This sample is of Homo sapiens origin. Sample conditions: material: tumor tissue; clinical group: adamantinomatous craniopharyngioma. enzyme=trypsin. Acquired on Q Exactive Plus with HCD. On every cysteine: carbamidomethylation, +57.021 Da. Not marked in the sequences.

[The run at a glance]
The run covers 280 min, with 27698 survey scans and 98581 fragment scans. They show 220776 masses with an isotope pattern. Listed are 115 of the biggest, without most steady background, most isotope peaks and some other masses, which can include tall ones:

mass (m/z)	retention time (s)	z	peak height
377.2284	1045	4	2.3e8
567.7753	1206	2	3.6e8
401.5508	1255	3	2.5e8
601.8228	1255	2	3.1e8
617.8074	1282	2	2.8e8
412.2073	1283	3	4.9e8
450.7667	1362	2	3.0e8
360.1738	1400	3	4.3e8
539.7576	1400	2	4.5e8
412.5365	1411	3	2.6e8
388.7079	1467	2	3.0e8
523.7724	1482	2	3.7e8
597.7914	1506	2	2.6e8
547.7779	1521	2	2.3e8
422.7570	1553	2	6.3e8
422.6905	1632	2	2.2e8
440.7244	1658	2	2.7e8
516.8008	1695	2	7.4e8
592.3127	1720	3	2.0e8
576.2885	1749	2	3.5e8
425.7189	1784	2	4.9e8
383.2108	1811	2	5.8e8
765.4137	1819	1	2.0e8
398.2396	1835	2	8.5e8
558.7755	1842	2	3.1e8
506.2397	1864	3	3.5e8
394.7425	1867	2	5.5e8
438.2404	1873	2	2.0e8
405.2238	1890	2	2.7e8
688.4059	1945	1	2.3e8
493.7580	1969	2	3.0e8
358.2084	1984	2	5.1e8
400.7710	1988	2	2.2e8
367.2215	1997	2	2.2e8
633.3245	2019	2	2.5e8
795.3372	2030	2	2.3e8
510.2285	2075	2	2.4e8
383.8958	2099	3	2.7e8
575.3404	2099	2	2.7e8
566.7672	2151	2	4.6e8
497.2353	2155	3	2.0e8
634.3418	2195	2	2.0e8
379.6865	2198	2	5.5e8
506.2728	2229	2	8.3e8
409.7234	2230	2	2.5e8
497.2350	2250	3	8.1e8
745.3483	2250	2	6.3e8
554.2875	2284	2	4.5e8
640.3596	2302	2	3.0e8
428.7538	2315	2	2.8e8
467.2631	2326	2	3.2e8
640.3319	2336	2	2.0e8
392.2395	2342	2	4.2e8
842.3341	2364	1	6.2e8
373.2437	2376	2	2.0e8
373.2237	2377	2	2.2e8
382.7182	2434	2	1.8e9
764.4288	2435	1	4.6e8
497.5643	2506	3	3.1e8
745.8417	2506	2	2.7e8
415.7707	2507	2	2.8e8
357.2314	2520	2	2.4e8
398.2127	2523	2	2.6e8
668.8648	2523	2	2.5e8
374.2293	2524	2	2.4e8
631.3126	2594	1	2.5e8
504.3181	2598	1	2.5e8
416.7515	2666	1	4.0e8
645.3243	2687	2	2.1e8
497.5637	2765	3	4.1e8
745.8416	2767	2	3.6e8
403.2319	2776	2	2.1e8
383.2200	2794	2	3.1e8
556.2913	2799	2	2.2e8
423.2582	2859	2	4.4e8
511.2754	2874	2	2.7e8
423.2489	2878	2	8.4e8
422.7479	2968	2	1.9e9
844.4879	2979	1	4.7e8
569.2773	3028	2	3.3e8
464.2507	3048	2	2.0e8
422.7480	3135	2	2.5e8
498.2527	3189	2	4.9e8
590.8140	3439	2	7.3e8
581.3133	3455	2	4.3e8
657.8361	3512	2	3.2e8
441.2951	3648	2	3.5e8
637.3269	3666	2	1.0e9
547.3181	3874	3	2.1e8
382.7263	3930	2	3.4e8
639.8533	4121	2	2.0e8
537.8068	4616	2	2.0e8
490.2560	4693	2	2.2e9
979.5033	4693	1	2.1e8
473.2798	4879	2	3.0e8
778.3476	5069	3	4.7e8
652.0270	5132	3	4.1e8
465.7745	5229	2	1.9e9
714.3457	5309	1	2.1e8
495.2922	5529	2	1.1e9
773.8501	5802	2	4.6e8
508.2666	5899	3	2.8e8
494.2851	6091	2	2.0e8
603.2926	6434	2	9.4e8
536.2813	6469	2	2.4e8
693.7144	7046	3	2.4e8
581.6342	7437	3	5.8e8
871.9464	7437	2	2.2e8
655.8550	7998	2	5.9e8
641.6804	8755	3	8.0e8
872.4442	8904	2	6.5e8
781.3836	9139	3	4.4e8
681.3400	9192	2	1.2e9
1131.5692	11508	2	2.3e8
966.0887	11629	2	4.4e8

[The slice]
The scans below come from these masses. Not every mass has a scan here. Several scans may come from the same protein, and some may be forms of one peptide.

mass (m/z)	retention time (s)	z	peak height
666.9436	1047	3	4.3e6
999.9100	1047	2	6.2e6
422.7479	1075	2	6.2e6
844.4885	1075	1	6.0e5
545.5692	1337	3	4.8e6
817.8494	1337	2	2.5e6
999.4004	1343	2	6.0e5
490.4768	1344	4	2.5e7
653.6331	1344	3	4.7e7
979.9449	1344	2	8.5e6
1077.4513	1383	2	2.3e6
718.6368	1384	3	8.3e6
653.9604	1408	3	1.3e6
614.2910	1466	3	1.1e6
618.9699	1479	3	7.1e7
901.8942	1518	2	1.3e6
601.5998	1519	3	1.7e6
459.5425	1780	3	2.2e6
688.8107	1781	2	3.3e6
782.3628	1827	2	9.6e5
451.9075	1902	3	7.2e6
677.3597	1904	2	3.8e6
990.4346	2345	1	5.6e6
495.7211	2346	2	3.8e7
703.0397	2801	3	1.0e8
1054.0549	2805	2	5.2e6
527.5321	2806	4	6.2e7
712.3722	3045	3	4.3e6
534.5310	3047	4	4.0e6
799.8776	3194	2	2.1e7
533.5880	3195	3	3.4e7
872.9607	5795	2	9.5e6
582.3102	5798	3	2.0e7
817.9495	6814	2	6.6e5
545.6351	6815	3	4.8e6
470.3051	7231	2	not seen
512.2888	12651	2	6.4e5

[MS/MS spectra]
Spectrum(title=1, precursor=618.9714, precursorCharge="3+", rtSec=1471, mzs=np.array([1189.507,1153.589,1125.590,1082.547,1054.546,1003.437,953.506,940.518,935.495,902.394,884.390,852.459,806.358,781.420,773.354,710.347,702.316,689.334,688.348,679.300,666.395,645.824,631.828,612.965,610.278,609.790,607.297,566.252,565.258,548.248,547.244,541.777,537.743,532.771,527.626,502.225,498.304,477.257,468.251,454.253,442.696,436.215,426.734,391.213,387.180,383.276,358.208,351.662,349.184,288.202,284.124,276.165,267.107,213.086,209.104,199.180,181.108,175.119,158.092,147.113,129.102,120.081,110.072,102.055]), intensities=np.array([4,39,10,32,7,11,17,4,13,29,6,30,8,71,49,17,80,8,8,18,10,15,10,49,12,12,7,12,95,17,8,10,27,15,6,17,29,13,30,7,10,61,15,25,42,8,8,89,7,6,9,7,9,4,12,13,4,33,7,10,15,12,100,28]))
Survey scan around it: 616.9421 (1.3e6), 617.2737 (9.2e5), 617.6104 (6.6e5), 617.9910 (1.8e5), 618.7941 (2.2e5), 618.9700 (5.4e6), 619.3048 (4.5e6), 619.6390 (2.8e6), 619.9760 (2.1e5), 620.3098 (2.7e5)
Interpreted peaks: no ion series assigned
Top hit: unassigned

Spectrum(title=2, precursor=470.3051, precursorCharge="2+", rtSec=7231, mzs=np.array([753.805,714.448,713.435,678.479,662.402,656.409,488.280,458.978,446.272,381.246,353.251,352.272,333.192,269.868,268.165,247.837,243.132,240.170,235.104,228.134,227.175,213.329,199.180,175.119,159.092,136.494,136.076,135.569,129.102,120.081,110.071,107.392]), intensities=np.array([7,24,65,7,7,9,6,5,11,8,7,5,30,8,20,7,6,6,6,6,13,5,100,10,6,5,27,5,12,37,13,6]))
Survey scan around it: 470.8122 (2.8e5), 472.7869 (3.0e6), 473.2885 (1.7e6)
Interpreted peaks:
129.102	y1-H2O
159.092	imm(W)
199.180	a2
227.175	b2
268.165	int(IGP)
333.192	y2
353.251	a4
381.246	b4
446.272	y3
656.409	y5
713.435	y6
Top hit: LIGPILWK, 0.99
From: Isoform 2 of Histone H2B type 2-F (H2BC18, Q5QNW6-2)

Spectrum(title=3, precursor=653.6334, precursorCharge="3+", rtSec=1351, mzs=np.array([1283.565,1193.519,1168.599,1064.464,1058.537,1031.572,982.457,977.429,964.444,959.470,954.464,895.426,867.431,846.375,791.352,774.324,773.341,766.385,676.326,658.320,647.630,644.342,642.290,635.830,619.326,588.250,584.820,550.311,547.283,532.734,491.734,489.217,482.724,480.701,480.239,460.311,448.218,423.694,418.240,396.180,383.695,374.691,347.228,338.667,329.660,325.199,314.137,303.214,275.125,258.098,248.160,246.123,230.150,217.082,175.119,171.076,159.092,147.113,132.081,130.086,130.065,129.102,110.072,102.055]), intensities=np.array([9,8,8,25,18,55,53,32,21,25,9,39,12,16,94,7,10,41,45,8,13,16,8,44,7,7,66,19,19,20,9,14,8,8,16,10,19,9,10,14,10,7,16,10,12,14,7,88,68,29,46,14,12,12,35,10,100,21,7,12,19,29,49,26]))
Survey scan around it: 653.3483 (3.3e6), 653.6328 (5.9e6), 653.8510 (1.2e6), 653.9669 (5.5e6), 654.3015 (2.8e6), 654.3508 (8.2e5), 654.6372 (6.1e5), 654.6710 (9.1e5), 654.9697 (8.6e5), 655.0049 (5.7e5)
Interpreted peaks:
102.055	imm(E)
159.092	imm(W)
175.119	y1
217.082	int(SE)
303.214	y2
325.199	b3
329.660	y5-H2O²⁺
338.667	y5²⁺
374.691	b7-H2O²⁺
383.695	b7²⁺
396.180	y6²⁺
418.240	y3
448.218	b8²⁺
480.701	y7-NH3²⁺
482.724	b9-H2O²⁺
489.217	y7²⁺
491.734	b9²⁺
532.734	y8²⁺
547.283	y4
550.311	b5
588.250	y9-H2O²⁺
619.326	b6-H2O
642.290	b11²⁺
647.630	precursor-H2O³⁺
658.320	y5-H2O
676.326	y5
766.385	b7
773.341	y6-H2O
774.324	y6-NH3
791.352	y6
867.431	a8
895.426	b8
954.464	a9
964.444	b9-H2O
977.429	y7
982.457	b9
1064.464	y8
1283.565	b11
Top hit: APRPQSEESWDEEDKR, 0.99
From: Secretogranin-1 (CHGB, P05060)

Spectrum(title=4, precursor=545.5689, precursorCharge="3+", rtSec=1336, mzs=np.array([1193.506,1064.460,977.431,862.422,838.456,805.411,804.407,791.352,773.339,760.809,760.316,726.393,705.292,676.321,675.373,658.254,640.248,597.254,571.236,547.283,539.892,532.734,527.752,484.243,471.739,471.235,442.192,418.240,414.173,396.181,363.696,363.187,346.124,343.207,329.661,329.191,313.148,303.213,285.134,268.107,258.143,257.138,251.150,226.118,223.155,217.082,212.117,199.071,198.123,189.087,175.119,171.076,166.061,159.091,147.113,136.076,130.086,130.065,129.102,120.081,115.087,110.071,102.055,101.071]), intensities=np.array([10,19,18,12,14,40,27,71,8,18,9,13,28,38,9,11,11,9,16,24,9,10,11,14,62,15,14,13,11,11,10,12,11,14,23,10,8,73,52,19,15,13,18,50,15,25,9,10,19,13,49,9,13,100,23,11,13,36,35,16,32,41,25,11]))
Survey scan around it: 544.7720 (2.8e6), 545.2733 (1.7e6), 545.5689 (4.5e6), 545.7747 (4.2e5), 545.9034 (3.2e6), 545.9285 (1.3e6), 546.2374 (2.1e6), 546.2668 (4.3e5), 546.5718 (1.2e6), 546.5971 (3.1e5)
Relative to scan 3, the neutral mass is about 324.19 Da lighter. Shared peaks include that scan's y3, y4, y5, y6, y6²⁺, y7, y8 and y8²⁺. Shifted by that mass: scan 3's b5 to 226.118 (b2 here), b7 to 442.192 (b4 here), b8 to 571.236 (b5 here).
Interpreted peaks:
101.071	imm(Q)
102.055	imm(E)
159.091	imm(W)
175.119	y1
189.087	int(SE-CO)
198.123	a2
199.071	int(SE-H2O)
217.082	int(SE)
226.118	b2
303.213	y2
313.148	b3
329.661	y5-H2O²⁺
346.124	int(SEE)
396.181	y6²⁺
418.240	y3
442.192	b4
532.734	y8²⁺
539.892	precursor-NH3³⁺
547.283	y4
571.236	b5
597.254	y9²⁺
676.321	y5
705.292	y11²⁺
760.316	y12-H2O²⁺
760.809	y12-NH3²⁺
773.339	y6-H2O
791.352	y6
977.431	y7
1064.460	y8
1193.506	y9
Top hit: PQSEESWDEEDKR, 0.99
From: Secretogranin-1 (CHGB, P05060)

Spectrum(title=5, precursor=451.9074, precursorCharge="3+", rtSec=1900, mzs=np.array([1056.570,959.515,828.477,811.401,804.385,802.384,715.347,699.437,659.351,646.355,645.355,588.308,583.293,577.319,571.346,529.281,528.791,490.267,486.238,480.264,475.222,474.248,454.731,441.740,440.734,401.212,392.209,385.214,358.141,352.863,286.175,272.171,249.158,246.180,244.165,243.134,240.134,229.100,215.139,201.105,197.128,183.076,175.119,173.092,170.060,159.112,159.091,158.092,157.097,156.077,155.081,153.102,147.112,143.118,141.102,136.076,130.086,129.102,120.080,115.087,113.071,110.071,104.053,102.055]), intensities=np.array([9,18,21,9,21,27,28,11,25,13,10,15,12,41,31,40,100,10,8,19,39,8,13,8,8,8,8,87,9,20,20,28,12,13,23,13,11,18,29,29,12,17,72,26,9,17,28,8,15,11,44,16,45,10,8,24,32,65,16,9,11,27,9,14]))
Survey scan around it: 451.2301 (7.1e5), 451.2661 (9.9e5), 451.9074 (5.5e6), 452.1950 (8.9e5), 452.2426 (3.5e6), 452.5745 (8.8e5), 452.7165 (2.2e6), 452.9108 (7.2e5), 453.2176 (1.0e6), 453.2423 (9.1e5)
Interpreted peaks:
102.055	a1
104.053	imm(M)
129.102	y1-H2O
130.086	y1-NH3
147.112	y1
173.092	a2
183.076	b2-H2O
246.180	y2
286.175	y5²⁺
352.863	y9³⁺
358.141	int(PME)
385.214	y10³⁺
480.264	y8²⁺
486.238	int(PMEK)
528.791	y9²⁺
571.346	y5
577.319	y10²⁺
583.293	int(PPMEK)
699.437	y6
828.477	y7
959.515	y8
1056.570	y9
Top hit: EAPPMEKPEVVK, 0.99
From: Small ribosomal subunit protein uS19 (RPS15, P62841)

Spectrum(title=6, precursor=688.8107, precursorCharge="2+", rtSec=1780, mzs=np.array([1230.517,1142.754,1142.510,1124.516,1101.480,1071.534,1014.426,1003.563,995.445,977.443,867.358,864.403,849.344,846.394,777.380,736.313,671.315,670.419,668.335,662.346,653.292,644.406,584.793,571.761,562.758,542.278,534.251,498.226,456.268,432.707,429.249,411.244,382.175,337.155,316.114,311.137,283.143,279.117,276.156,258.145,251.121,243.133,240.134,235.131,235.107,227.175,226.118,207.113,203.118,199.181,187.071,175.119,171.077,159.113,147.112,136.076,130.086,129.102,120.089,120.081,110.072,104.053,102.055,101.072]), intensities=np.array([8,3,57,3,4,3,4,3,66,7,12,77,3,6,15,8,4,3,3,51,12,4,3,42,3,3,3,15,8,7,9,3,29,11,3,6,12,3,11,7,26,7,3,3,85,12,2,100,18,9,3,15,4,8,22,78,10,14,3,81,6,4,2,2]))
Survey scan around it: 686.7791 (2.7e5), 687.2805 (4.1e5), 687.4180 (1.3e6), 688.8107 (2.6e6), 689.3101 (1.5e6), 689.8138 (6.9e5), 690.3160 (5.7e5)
Interpreted peaks:
102.055	imm(E)
104.053	imm(M)
120.081	imm(F)
129.102	y1-H2O
130.086	y1-NH3
136.076	imm(Y)
147.112	y1
207.113	a2
235.107	b2
251.121	int(FM-CO)
258.145	y2-H2O
276.156	y2
279.117	int(FM)
283.143	int(YF-CO)
311.137	int(YF)
382.175	b3
432.707	y7²⁺
498.226	y8²⁺
562.758	y9-H2O²⁺
571.761	y9²⁺
653.292	y10²⁺
662.346	y5
777.380	y6
846.394	y7-H2O
864.403	y7
977.443	y8-H2O
995.445	y8
1142.510	y9
1230.517	b10
Top hit: AYFMSDTREEK, 0.99
From: Secretogranin-1 (CHGB, P05060)

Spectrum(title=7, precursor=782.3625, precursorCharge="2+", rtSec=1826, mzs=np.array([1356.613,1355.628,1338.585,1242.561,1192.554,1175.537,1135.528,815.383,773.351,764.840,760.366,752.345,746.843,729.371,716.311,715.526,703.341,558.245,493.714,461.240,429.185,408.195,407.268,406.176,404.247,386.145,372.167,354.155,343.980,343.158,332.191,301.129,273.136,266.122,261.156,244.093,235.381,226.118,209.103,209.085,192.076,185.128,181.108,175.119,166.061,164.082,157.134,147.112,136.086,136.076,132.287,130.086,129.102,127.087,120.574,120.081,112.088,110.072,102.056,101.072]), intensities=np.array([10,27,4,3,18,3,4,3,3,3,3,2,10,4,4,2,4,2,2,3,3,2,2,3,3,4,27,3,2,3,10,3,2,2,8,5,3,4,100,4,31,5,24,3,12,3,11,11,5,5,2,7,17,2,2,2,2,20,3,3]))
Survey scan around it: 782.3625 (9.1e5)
Interpreted peaks:
101.072	imm(Q)
102.056	imm(E)
110.072	imm(H)
120.081	imm(F)
129.102	y1-H2O
130.086	y1-NH3
136.076	imm(Y)
147.112	y1
181.108	a2
209.103	b2
244.093	int(NE)
261.156	y2
273.136	int(HY-CO)
301.129	int(HY)
332.191	y3
354.155	b3-H2O
372.167	b3
429.185	b4
461.240	y4
558.245	y5-NH3
703.341	y6
746.843	y13²⁺
773.351	precursor-H2O²⁺
1135.528	y10
1175.537	y11-NH3
1192.554	y11
1338.585	y12-NH3
1355.628	y12
Top hit: AHYGGFT[Formyl]VQNEANK, 0.65 / none of these, 0.35
From: Fibrinogen beta chain (FGB, P02675), if the peptide is right

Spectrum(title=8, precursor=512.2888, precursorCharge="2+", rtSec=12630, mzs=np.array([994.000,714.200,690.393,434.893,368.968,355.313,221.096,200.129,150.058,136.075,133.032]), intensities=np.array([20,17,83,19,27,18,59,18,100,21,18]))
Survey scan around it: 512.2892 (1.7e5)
Interpreted peaks:
690.393	y6
Top hit: PVHSRGDKK, 0.60 / none of these, 0.40
From: Breast cancer metastasis-suppressor 1-like protein (BRMS1L, Q5PSV4), if the peptide is right

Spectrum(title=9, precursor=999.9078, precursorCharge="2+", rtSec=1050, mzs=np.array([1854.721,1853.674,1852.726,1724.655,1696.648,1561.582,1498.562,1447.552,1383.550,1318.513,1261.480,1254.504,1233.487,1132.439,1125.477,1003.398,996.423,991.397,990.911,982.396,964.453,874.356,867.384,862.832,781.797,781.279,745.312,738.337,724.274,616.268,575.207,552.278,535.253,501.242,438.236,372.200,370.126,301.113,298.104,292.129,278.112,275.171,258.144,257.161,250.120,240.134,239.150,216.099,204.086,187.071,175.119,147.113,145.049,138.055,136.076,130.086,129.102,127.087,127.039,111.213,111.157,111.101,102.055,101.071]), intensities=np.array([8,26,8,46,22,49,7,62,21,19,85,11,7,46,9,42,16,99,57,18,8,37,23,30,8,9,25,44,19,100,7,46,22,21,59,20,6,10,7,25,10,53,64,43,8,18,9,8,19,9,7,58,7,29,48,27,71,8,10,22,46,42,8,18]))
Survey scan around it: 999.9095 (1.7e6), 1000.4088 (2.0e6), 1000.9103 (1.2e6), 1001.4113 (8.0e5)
Interpreted peaks:
101.071	imm(Q)
102.055	imm(E)
129.102	y1-H2O
130.086	y1-NH3
136.076	imm(Y)
147.113	y1
187.071	int(EG)
216.099	b2
250.120	int(NY-CO)
257.161	y2-H2O
258.144	y2-NH3
275.171	y2
278.112	int(NY)
292.129	int(YQ)
301.113	int(GEN)
372.200	b3
438.236	y3
501.242	b4
535.253	y4-NH3
552.278	y4
616.268	b5
724.274	b12²⁺
738.337	y6
745.312	b6
862.832	b14²⁺
867.384	y7
874.356	b7
990.911	precursor-H2O²⁺
991.397	precursor-NH3²⁺
996.423	y8
1003.398	b8
1125.477	y9
1132.439	b9
1233.487	a10
1254.504	y10
1261.480	b10
1318.513	b11
1383.550	y11
1447.552	b12
1498.562	y12
1561.582	b13
1696.648	a14
1724.655	b14
1852.726	b15
Top hit: SQREDEEEEEGENYQK, 0.99
From: Secretogranin-1 (CHGB, P05060)

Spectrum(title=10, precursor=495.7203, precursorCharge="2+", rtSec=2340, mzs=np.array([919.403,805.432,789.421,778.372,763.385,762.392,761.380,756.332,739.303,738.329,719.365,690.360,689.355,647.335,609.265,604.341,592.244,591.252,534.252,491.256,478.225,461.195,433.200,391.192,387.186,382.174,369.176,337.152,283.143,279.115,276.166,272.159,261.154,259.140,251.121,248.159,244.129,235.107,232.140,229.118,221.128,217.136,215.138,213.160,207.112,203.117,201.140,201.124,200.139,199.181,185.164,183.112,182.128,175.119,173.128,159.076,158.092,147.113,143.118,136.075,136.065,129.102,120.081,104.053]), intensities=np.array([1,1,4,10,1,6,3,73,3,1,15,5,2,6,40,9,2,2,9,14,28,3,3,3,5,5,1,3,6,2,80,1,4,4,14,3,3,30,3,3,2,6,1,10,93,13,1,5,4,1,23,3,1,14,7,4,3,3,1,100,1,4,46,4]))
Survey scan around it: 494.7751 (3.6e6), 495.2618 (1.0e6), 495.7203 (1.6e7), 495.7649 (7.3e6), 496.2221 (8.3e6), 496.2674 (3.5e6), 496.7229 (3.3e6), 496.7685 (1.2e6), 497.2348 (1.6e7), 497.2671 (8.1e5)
Compared with scan 6, the neutral mass is about 386.18 Da lighter. Recurring here: scan 6's b2 and b3. Moved by the same mass: that scan's y5 to 276.166 (y2 here), y6 to 391.192 (y3 here), y7 to 478.225 (y4 here), y8 to 609.265 (y5 here), y9 to 756.332 (y6 here).
Interpreted peaks:
104.053	imm(M)
120.081	imm(F)
136.075	imm(Y)
158.092	y1-NH3
175.119	y1
207.112	a2
235.107	b2
251.121	int(FM-CO)
259.140	y2-NH3
276.166	y2
279.115	int(FM)
382.174	b3
391.192	y3
461.195	y4-NH3
478.225	y4
591.252	y5-H2O
592.244	y5-NH3
609.265	y5
738.329	y6-H2O
739.303	y6-NH3
756.332	y6
919.403	y7
Top hit: AYFMSDTR, 0.99
From: Secretogranin-1 (CHGB, P05060)

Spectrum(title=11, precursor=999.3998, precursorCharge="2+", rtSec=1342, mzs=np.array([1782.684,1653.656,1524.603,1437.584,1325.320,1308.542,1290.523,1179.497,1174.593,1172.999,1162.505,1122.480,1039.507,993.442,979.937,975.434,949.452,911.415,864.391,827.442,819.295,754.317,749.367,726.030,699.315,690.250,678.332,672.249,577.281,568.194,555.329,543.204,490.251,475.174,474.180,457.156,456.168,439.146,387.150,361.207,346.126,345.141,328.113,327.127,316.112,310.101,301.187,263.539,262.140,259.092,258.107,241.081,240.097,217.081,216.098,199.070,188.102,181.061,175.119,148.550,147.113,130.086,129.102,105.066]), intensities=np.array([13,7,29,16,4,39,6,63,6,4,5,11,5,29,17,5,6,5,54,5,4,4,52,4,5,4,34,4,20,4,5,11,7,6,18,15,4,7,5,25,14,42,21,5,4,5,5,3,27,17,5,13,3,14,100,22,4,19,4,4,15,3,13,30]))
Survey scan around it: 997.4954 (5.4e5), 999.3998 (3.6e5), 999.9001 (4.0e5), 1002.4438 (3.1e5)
Interpreted peaks:
129.102	y1-H2O
130.086	y1-NH3
147.113	y1
188.102	a2
199.070	b2-NH3
216.098	b2
217.081	int(ES)
240.097	int(QE-H2O)
241.081	int(EE-H2O)
258.107	int(QE)
259.092	int(EE)
262.140	y2
316.112	int(EEG)
327.127	b3-H2O
328.113	b3-NH3
345.141	b3
346.126	int(EES)
361.207	y3
387.150	int(QEE)
456.168	b4-H2O
457.156	b4-NH3
474.180	b4
490.251	y4
543.204	b5-H2O
577.281	y5
672.249	b6-H2O
678.332	y6
690.250	b6
749.367	y7
819.295	b7
864.391	y8
975.434	y9-H2O
993.442	y9
1122.480	y10
1179.497	y11
1290.523	y12-H2O
1308.542	y12
1437.584	y13
1524.603	y14
1653.656	y15
1782.684	y16
Top hit: SQEESEEGEEDATSEVDK, 0.99
From: Secretogranin-1 (CHGB, P05060)

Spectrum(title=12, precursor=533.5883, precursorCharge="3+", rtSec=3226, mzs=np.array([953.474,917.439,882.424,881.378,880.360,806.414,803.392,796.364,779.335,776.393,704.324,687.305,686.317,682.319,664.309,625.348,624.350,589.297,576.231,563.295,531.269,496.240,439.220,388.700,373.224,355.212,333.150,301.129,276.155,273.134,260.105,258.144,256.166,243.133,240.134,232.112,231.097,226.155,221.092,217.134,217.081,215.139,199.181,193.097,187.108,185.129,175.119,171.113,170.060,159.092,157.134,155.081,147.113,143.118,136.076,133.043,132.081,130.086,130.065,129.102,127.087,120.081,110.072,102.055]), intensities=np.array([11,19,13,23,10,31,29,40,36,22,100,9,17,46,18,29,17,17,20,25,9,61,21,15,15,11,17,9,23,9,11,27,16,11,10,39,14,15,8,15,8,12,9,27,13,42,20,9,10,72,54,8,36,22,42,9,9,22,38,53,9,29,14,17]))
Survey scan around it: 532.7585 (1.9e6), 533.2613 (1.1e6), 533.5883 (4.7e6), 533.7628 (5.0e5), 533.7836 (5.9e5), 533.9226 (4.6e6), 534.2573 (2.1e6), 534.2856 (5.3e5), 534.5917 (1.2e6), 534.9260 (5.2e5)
Interpreted peaks:
102.055	imm(E)
120.081	imm(F)
129.102	y1-H2O
130.086	y1-NH3
136.076	imm(Y)
147.113	y1
159.092	imm(W)
193.097	int(GY-CO)
217.081	int(SE)
221.092	int(GY)
226.155	b2
258.144	y2-H2O
273.134	int(NW-CO)
276.155	y2
301.129	int(NW)
333.150	y5-NH3²⁺
355.212	b3-H2O
373.224	b3
439.220	y3
496.240	y4
576.231	int(PFSED)
589.297	b5
664.309	y5-H2O
682.319	y5
686.317	b6-H2O
687.305	y11²⁺
704.324	b6
779.335	y6-NH3
796.364	y6
803.392	b7
917.439	b8
Top hit: KPFSEDVNWGYEK, 0.99
From: Secretogranin-1 (CHGB, P05060)

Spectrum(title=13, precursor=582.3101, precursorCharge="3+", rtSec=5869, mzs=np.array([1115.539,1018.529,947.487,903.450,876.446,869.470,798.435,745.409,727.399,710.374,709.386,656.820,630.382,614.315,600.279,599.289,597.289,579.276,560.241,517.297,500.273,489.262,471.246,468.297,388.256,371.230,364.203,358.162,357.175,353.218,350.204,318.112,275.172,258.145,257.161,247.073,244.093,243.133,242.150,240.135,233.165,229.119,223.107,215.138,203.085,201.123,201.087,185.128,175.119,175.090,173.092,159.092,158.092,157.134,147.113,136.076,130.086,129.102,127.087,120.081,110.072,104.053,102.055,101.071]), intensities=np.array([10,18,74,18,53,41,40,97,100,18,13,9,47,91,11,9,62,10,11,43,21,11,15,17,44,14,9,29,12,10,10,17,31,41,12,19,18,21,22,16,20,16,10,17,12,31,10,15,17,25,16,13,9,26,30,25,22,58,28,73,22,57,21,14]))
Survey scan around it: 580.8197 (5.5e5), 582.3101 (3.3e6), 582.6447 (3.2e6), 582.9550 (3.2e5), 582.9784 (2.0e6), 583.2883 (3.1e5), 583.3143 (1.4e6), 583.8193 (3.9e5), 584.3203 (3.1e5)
Interpreted peaks:
101.071	imm(Q)
102.055	imm(E)
104.053	imm(M)
129.102	y1-H2O
130.086	y1-NH3
147.113	y1
157.134	int(LA-CO)
175.090	int(AM-CO)
185.128	int(LA)
201.123	int(DL-CO)
203.085	int(AM)
215.138	int(EL-CO)
229.119	int(DL)
240.135	b2-H2O
242.150	int(LQ)
243.133	int(EL)
244.093	int(EN)
247.073	int(MD)
257.161	y2-H2O
258.145	b2
275.172	y2
318.112	int(AMD)
353.218	b3-H2O
357.175	int(LEN)
358.162	int(DLE)
364.203	b6²⁺
371.230	b3
388.256	y3
471.246	int(DLEL)
500.273	b4
517.297	y4
597.289	b5-NH3
614.315	b5
630.382	y5
709.386	b6-H2O
710.374	b6-NH3
727.399	b6
745.409	y6
798.435	b7
869.470	b8
876.446	y7
947.487	y8
1018.529	y9
1115.539	b10
Top hit: KELENLAAMDLELQK, 0.99
From: Secretogranin-1 (CHGB, P05060)

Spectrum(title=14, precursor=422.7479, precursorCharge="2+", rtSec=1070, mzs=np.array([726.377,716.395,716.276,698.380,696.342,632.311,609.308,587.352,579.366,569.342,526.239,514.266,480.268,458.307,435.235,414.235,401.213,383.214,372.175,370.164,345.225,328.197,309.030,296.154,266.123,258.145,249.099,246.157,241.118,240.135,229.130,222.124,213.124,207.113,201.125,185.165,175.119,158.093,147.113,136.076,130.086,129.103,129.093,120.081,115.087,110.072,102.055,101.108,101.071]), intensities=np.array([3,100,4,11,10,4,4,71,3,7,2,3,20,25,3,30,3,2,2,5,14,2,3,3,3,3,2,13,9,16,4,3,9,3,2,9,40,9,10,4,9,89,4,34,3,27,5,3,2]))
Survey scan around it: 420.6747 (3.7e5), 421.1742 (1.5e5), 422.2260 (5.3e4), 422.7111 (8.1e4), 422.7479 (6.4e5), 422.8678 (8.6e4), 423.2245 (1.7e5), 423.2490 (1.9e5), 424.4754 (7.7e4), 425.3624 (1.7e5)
Interpreted peaks:
101.108	a1
102.055	imm(E)
158.093	y1-NH3
175.119	y1
229.130	y2-NH3
240.135	b2-H2O
241.118	b2-NH3
246.157	y2
258.145	b2
328.197	y3-NH3
345.225	y3
370.164	b3-NH3
372.175	int(EEL)
414.235	precursor-NH3²⁺
458.307	y4
569.342	y5-H2O
587.352	y5
698.380	y6-H2O
716.395	y6
Top hit: KEELVAR, 0.99
From: Secretogranin-1 (CHGB, P05060)

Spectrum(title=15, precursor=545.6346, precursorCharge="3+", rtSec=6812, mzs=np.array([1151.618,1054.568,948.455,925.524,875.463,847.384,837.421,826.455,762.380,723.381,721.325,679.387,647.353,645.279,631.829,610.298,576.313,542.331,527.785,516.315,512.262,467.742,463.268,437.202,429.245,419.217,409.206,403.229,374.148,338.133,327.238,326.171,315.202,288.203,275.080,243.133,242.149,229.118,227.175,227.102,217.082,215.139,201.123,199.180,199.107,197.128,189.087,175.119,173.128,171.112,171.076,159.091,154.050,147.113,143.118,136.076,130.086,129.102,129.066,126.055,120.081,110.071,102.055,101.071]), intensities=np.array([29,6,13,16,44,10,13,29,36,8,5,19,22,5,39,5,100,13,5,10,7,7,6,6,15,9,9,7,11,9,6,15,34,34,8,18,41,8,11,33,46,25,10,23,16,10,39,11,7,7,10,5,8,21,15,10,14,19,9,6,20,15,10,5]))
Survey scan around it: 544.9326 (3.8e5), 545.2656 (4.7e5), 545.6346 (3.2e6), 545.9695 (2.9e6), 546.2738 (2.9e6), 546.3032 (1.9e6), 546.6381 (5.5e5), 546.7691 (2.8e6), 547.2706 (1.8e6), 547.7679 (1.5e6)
Interpreted peaks:
101.071	a2
102.055	imm(E)
110.071	imm(H)
120.081	imm(F)
129.066	b2
129.102	y1-H2O
130.086	y1-NH3
143.118	int(GL-CO)
147.113	y1
171.112	int(GL)
199.107	int(EP-CO)
199.180	int(LL-CO)
201.123	y2-NH3
215.139	int(LE-CO)
227.102	int(EP)
227.175	int(LL)
229.118	int(EV)
242.149	b3
243.133	int(LE)
315.202	y3
326.171	int(PEV)
429.245	y4
463.268	y8²⁺
512.262	int(FHLN)
527.785	y9²⁺
542.331	y5
576.313	y10²⁺
610.298	int(PEVFH)
631.829	y11-H2O²⁺
679.387	y6
723.381	int(PEVFHL)
826.455	y7
925.524	y8
1054.568	y9
1151.618	y10
Top hit: AGLLEPEVFHLNPAK, 0.99
From: Carnitine O-palmitoyltransferase 2, mitochondrial (CPT2, P23786)

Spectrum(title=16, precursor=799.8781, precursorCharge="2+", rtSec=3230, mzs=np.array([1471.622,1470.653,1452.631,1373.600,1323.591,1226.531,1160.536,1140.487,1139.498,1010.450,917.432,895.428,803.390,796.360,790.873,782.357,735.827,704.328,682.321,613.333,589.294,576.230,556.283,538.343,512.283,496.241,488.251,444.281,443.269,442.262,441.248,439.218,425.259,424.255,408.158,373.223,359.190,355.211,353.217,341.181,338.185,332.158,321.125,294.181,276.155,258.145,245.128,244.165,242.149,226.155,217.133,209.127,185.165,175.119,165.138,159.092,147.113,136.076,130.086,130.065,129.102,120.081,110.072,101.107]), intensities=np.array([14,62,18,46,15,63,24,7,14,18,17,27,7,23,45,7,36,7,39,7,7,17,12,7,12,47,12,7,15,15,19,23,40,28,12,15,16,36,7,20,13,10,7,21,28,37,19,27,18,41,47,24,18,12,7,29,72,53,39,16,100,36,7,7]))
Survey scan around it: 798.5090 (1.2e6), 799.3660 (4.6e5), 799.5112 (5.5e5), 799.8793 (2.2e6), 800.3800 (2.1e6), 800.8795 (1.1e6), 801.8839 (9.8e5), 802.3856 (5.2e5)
Same neutral mass as scan 12, at another charge and at about the same time. Recurring here: that scan's b7, b8, y1, y2, y3, y4, y5 and y6.
Interpreted peaks:
101.107	a1
120.081	imm(F)
129.102	y1-H2O
130.086	y1-NH3
136.076	imm(Y)
147.113	y1
159.092	imm(W)
209.127	b2-NH3
217.133	int(PF-CO)
226.155	b2
245.128	int(PF)
258.145	y2-H2O
276.155	y2
332.158	int(PFS)
355.211	b3-H2O
373.223	b3
439.218	y3
496.241	y4
576.230	int(PFSED)
589.294	b5
682.321	y5
704.328	b6
735.827	y12²⁺
790.873	precursor-H2O²⁺
796.360	y6
803.390	b7
895.428	y7
917.432	b8
1010.450	y8
1139.498	y9
1160.536	b10
1226.531	y10
1323.591	b11
1373.600	y11
1452.631	b12
1470.653	y12
Top hit: KPFSEDVNWGYEK, 0.99
From: Secretogranin-1 (CHGB, P05060)

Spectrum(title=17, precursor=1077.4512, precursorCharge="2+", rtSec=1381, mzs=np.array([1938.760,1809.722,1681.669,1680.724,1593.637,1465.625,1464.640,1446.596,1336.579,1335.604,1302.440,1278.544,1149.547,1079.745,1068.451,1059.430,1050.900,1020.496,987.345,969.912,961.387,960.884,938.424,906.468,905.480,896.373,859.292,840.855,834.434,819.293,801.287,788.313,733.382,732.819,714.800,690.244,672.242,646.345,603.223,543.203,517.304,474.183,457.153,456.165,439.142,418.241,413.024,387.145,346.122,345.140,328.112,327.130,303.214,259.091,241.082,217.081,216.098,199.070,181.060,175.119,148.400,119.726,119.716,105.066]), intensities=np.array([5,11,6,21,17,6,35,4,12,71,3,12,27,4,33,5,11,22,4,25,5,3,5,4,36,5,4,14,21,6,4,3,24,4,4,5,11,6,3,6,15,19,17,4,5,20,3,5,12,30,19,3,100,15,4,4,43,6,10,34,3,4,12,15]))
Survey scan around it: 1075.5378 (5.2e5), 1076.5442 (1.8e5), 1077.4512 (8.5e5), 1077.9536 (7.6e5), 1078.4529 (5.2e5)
Relative to scan 11, this peptide measures about 156.10 Da heavier. Recurring here: scan 11's b2, b3, b4, b6 and b7. Shifted by that mass: scan 11's y1 to 303.214 (y2 here), y2 to 418.241 (y3 here), y3 to 517.304 (y4 here), y4 to 646.345 (y5 here), y5 to 733.382 (y6 here).
Interpreted peaks:
175.119	y1
199.070	b2-NH3
216.098	b2
217.081	int(ES)
241.082	int(EE-H2O)
259.091	int(EE)
303.214	y2
327.130	b3-H2O
328.112	b3-NH3
345.140	b3
346.122	int(EES)
418.241	y3
456.165	b4-H2O
457.153	b4-NH3
474.183	b4
517.304	y4
543.203	b5-H2O
646.345	y5
672.242	b6-H2O
690.244	b6
732.819	y13²⁺
733.382	y6
801.287	b7-H2O
819.293	b7
834.434	y7
840.855	y15²⁺
859.292	b8-NH3
896.373	y16-H2O²⁺
905.480	y8
960.884	y17-H2O²⁺
961.387	y17-NH3²⁺
969.912	y17²⁺
987.345	b9-H2O
1020.496	y9
1068.451	precursor-H2O²⁺
1149.547	y10
1302.440	b12-H2O
1335.604	y12
1464.640	y13
1680.724	y15
Top hit: SQEESEEGEEDATSEVDKR, 0.99
From: Secretogranin-1 (CHGB, P05060)

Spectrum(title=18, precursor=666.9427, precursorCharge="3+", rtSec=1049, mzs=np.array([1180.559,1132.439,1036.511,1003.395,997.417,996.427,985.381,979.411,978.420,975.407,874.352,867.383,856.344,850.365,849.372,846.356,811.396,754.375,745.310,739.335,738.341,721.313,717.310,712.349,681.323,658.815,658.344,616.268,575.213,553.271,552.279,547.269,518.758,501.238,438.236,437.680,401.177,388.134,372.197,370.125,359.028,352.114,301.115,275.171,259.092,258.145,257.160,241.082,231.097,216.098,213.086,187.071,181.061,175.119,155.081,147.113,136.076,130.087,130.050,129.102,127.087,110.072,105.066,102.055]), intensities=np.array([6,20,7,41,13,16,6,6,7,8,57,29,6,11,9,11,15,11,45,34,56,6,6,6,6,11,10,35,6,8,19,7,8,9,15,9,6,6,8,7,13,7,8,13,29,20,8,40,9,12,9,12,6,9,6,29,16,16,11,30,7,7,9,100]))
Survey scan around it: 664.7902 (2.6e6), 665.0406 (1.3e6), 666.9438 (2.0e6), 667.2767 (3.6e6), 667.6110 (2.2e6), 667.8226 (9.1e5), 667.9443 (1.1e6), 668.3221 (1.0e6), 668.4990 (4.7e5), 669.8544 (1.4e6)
The same neutral mass as scan 9, at another charge and at about the same time. Shared peaks include that scan's b9, y1, y2, y3, y4, y6, y7 and y8.
Interpreted peaks:
102.055	imm(E)
129.102	y1-H2O
130.087	y1-NH3
136.076	imm(Y)
147.113	y1
187.071	int(EG)
216.098	b2
231.097	int(EE-CO)
241.082	int(EE-H2O)
257.160	y2-H2O
258.145	y2-NH3
259.092	int(EE)
275.171	y2
301.115	int(GEN)
370.125	int(EEE-H2O)
372.197	b3
388.134	int(EEE)
401.177	int(RED)
437.680	b7²⁺
438.236	y3
501.238	b4
552.279	y4
616.268	b5
681.323	y5
717.310	a6
721.313	y6-NH3
738.341	y6
745.310	b6
846.356	a7
849.372	y7-H2O
850.365	y7-NH3
856.344	b7-H2O
867.383	y7
874.352	b7
975.407	a8
978.420	y8-H2O
985.381	b8-H2O
996.427	y8
1003.395	b8
1132.439	b9
Top hit: SQREDEEEEEGENYQK, 0.99
From: Secretogranin-1 (CHGB, P05060)

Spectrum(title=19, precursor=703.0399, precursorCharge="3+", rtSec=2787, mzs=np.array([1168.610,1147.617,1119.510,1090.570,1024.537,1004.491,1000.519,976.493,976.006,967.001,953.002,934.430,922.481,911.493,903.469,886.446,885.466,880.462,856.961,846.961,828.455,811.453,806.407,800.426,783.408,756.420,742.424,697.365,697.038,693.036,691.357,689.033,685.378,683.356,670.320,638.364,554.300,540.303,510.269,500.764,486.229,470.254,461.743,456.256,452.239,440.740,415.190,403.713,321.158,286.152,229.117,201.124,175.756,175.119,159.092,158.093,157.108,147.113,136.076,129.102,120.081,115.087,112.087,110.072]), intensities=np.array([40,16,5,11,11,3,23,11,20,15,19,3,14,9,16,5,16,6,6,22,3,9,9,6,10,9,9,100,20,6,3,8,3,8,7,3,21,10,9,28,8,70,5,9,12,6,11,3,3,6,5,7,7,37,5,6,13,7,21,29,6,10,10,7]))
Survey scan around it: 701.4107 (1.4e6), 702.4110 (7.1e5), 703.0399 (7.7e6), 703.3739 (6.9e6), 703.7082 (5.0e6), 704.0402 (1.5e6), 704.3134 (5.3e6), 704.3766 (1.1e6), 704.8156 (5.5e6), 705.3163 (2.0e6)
Interpreted peaks:
112.087	imm(R-NH3)
136.076	imm(Y)
157.108	y1-H2O
158.093	y1-NH3
175.119	y1
201.124	int(SL)
286.152	b2
321.158	y2-NH3
403.713	y8²⁺
415.190	b3
452.239	y9²⁺
461.743	b8-NH3²⁺
470.254	b8²⁺
486.229	b4
500.764	y10²⁺
510.269	b9-NH3²⁺
554.300	b10²⁺
670.320	b6
691.357	y7-H2O
697.038	precursor-H2O³⁺
697.365	precursor-NH3³⁺
756.420	b14²⁺
783.408	b7
806.407	y8
811.453	y16²⁺
828.455	b16²⁺
846.961	y17²⁺
856.961	b17²⁺
885.466	b18²⁺
886.446	y9-NH3
903.469	y9
911.493	y18²⁺
922.481	b8-NH3
967.001	b19²⁺
976.006	y19²⁺
1000.519	y10
1090.570	b10-NH3
1168.610	y12
Top hit: REEAPSLRPAPPPISGGGYR, 0.99
From: Fibrinogen beta chain (FGB, P02675)

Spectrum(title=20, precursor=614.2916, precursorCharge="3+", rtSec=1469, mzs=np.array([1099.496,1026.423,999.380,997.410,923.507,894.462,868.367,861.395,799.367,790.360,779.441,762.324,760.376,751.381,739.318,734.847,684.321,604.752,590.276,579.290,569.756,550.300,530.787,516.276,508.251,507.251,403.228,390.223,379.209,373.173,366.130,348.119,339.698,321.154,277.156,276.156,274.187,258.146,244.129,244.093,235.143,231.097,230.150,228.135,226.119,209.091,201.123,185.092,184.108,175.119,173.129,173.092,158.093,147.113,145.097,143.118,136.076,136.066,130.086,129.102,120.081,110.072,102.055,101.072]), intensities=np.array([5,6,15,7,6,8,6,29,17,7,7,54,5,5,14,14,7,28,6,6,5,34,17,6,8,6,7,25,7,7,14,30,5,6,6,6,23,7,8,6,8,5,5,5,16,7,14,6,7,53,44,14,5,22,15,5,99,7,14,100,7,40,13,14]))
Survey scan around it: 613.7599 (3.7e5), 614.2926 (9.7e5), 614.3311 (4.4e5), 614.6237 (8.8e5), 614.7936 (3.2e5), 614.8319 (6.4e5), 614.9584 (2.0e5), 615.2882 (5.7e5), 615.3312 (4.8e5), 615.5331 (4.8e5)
Interpreted peaks:
102.055	imm(E)
120.081	imm(F)
158.093	y1-NH3
175.119	y1
226.119	b2-H2O
244.129	b2
274.187	y2
339.698	y5²⁺
373.173	b3
390.223	y6²⁺
403.228	y3
550.300	y4
684.321	y11²⁺
734.847	y12²⁺
779.441	y6
790.360	y13-H2O²⁺
799.367	y13²⁺
894.462	y7
Top hit: DKETTENEN[Deamidated]TKFEVR, 0.95
From: Secretogranin-1 (CHGB, P05060)

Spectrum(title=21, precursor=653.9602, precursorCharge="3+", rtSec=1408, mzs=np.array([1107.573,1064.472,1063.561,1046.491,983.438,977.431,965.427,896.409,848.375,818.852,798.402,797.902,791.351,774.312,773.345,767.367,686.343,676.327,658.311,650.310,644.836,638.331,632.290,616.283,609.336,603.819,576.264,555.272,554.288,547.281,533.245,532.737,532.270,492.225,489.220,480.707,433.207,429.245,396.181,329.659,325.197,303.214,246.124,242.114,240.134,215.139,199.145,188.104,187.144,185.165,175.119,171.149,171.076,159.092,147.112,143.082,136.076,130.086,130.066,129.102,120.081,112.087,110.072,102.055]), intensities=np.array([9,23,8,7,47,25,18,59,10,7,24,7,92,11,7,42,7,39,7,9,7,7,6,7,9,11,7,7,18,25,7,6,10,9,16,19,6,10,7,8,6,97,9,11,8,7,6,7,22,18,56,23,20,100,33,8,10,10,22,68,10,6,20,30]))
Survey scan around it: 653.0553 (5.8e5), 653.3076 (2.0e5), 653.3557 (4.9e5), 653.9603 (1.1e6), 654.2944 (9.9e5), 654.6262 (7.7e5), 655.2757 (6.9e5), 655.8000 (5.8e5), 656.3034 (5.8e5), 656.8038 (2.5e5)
Against scan 3, this peptide measures about 0.98 Da heavier. Shared peaks include that scan's y4, y5, y6, y6²⁺, y7, y7²⁺, y8 and y8²⁺. Shifted by that mass, divided by the ion's charge: scan 3's b7 to 767.367, b8 to 896.409, b9 to 983.438, b9²⁺ to 492.225.
Interpreted peaks:
102.055	imm(E)
112.087	imm(R-NH3)
159.092	imm(W)
175.119	y1
303.214	y2
325.197	b3
329.659	y5-H2O²⁺
396.181	y6²⁺
480.707	y7-NH3²⁺
489.220	y7²⁺
492.225	b9²⁺
532.737	y8²⁺
547.281	y4
576.264	b10-H2O²⁺
638.331	b6
658.311	y5-H2O
676.327	y5
767.367	b7
773.345	y6-H2O
791.351	y6
896.409	b8
965.427	b9-H2O
977.431	y7
983.438	b9
1064.472	y8
Top hit: APRPQ[Deamidated]SEESWDEEDKR, 0.95
From: Secretogranin-1 (CHGB, P05060)

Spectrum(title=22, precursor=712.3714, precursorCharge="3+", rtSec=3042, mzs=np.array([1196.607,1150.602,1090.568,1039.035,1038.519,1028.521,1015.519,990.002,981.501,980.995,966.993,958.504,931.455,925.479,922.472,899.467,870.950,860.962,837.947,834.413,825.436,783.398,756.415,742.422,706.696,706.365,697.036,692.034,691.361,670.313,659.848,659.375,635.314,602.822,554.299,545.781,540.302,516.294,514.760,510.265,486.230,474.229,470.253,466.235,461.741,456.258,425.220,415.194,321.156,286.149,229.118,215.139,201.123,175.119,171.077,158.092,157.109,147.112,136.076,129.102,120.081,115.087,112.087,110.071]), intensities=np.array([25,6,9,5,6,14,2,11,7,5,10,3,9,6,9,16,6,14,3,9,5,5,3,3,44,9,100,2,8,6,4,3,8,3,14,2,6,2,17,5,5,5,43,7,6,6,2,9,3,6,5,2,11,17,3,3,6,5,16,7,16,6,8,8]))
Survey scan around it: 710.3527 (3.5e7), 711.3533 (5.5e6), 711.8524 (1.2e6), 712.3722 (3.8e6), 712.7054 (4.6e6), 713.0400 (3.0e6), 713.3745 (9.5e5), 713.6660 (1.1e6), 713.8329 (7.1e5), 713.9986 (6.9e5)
Compared with scan 19, the neutral mass is about 27.99 Da heavier. Shared peaks include scan 19's b3, b4, b6, b7, b8²⁺, b10²⁺, b14²⁺ and y1. Shifted by that mass, divided by the ion's charge: that scan's b17²⁺ to 870.950, b18²⁺ to 899.467, b19²⁺ to 980.995, y8 to 834.413, y9 to 931.455.
Interpreted peaks:
112.087	imm(R-NH3)
136.076	imm(Y)
157.109	y1-H2O
158.092	y1-NH3
175.119	y1
201.123	int(SL)
229.118	int(IS[Formyl])
286.149	b2
321.156	y2-NH3
415.194	b3
461.741	b8-NH3²⁺
466.235	y9²⁺
470.253	b8²⁺
486.230	b4
510.265	b9-NH3²⁺
514.760	y10²⁺
545.781	b10-NH3²⁺
554.299	b10²⁺
602.822	b11²⁺
670.313	b6
691.361	b13-NH3²⁺
706.365	precursor-H2O³⁺
706.696	precursor-NH3³⁺
756.415	b14²⁺
783.398	b7
825.436	y16²⁺
834.413	y8
860.962	y17²⁺
870.950	b17²⁺
899.467	b18²⁺
922.472	b8-NH3
925.479	y18²⁺
931.455	y9
980.995	b19²⁺
981.501	y19-NH3²⁺
990.002	y19²⁺
1028.521	y10
1090.568	b10-NH3
1196.607	y12
Top hit: REEAPSLRPAPPPIS[Formyl]GGGYR, 0.85 / none of these, 0.15
From: Fibrinogen beta chain (FGB, P02675)

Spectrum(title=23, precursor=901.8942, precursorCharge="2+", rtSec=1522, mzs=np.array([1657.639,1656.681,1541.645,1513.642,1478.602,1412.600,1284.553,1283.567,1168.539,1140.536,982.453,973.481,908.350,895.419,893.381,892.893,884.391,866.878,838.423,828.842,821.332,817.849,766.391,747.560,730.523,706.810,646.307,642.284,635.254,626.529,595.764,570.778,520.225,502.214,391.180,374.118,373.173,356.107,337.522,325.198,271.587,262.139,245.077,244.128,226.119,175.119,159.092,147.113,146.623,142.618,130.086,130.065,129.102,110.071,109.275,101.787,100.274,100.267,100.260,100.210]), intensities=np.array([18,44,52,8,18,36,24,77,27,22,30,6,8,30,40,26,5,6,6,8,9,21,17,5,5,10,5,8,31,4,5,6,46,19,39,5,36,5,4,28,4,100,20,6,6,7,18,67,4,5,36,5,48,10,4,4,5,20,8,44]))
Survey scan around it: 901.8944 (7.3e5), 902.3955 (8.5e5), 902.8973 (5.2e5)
Against scan 3, this peptide measures about 156.10 Da lighter. Recurring here: that scan's b3, b7, b8, b9, b11 and b11²⁺. Shifted by that mass: that scan's y2 to 147.113 (y1 here), y3 to 262.139 (y2 here), y4 to 391.180 (y3 here), y5 to 520.225 (y4 here), y6 to 635.254 (y5 here).
Interpreted peaks:
129.102	y1-H2O
130.086	y1-NH3
147.113	y1
159.092	imm(W)
226.119	int(PQ)
244.128	y2-H2O
245.077	int(DE)
262.139	y2
325.198	b3
356.107	int(DEE-H2O)
373.173	y3-H2O
374.118	int(DEE)
391.180	y3
502.214	y4-H2O
520.225	y4
635.254	y5
642.284	b11²⁺
706.810	b12²⁺
766.391	b7
817.849	y13²⁺
821.332	y6
828.842	b14²⁺
892.893	precursor-H2O²⁺
893.381	precursor-NH3²⁺
895.419	b8
908.350	y7
982.453	b9
1140.536	a10
1168.539	b10
1283.567	b11
1412.600	b12
1478.602	y12
1541.645	b13
1656.681	b14
Top hit: APRPQSEESWDEEDK, 0.99
From: Secretogranin-1 (CHGB, P05060)

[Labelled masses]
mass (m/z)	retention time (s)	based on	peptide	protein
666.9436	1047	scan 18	SQREDEEEEEGENYQK	CHGB
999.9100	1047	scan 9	SQREDEEEEEGENYQK	CHGB
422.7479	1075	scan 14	KEELVAR	CHGB
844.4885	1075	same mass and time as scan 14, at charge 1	KEELVAR	CHGB
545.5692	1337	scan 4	PQSEESWDEEDKR	CHGB
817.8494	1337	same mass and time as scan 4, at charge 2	PQSEESWDEEDKR	CHGB
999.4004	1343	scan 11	SQEESEEGEEDATSEVDK	CHGB
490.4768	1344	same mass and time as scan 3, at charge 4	APRPQSEESWDEEDKR	CHGB
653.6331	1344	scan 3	APRPQSEESWDEEDKR	CHGB
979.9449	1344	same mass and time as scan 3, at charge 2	APRPQSEESWDEEDKR	CHGB
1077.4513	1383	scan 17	SQEESEEGEEDATSEVDKR	CHGB
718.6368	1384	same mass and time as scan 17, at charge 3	SQEESEEGEEDATSEVDKR	CHGB
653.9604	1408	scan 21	APRPQ[Deamidated]SEESWDEEDKR	CHGB
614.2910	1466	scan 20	DKETTENEN[Deamidated]TKFEVR	CHGB
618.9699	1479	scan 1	no label	-
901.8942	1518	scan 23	APRPQSEESWDEEDK	CHGB
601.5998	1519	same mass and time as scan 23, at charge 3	APRPQSEESWDEEDK	CHGB
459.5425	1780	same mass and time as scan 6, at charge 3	AYFMSDTREEK	CHGB
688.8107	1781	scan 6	AYFMSDTREEK	CHGB
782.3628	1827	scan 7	AHYGGFT[Formyl]VQNEANK (uncertain)	FGB, if the peptide is right
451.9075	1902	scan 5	EAPPMEKPEVVK	RPS15
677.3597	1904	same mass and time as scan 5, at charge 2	EAPPMEKPEVVK	RPS15
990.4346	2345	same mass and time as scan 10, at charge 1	AYFMSDTR	CHGB
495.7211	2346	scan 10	AYFMSDTR	CHGB
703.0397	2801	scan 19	REEAPSLRPAPPPISGGGYR	FGB
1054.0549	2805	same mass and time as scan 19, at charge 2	REEAPSLRPAPPPISGGGYR	FGB
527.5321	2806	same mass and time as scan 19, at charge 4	REEAPSLRPAPPPISGGGYR	FGB
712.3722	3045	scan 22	REEAPSLRPAPPPIS[Formyl]GGGYR	FGB
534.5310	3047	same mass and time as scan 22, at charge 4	REEAPSLRPAPPPIS[Formyl]GGGYR	FGB
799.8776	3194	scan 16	KPFSEDVNWGYEK	CHGB
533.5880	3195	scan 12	KPFSEDVNWGYEK	CHGB
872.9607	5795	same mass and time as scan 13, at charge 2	KELENLAAMDLELQK	CHGB
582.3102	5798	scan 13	KELENLAAMDLELQK	CHGB
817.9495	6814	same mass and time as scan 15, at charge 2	AGLLEPEVFHLNPAK	CPT2
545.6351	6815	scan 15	AGLLEPEVFHLNPAK	CPT2
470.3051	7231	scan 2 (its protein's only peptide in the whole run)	LIGPILWK	H2BC18 (rests on one peptide)
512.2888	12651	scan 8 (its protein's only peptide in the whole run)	PVHSRGDKK (uncertain)	BRMS1L, if the peptide is right (rests on one peptide)

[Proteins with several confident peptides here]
- Scans 3, 4, 6, 9, 10, 11, 12, 13, 14, 16, 17, 18, 20, 21 and 23: 12 peptides of Secretogranin-1 (CHGB, P05060). These scans cover residues 70-84, 160-175, 210-216, 259-277, 372-387, 428-438, 574-586 and 654-668 of its 677 residues.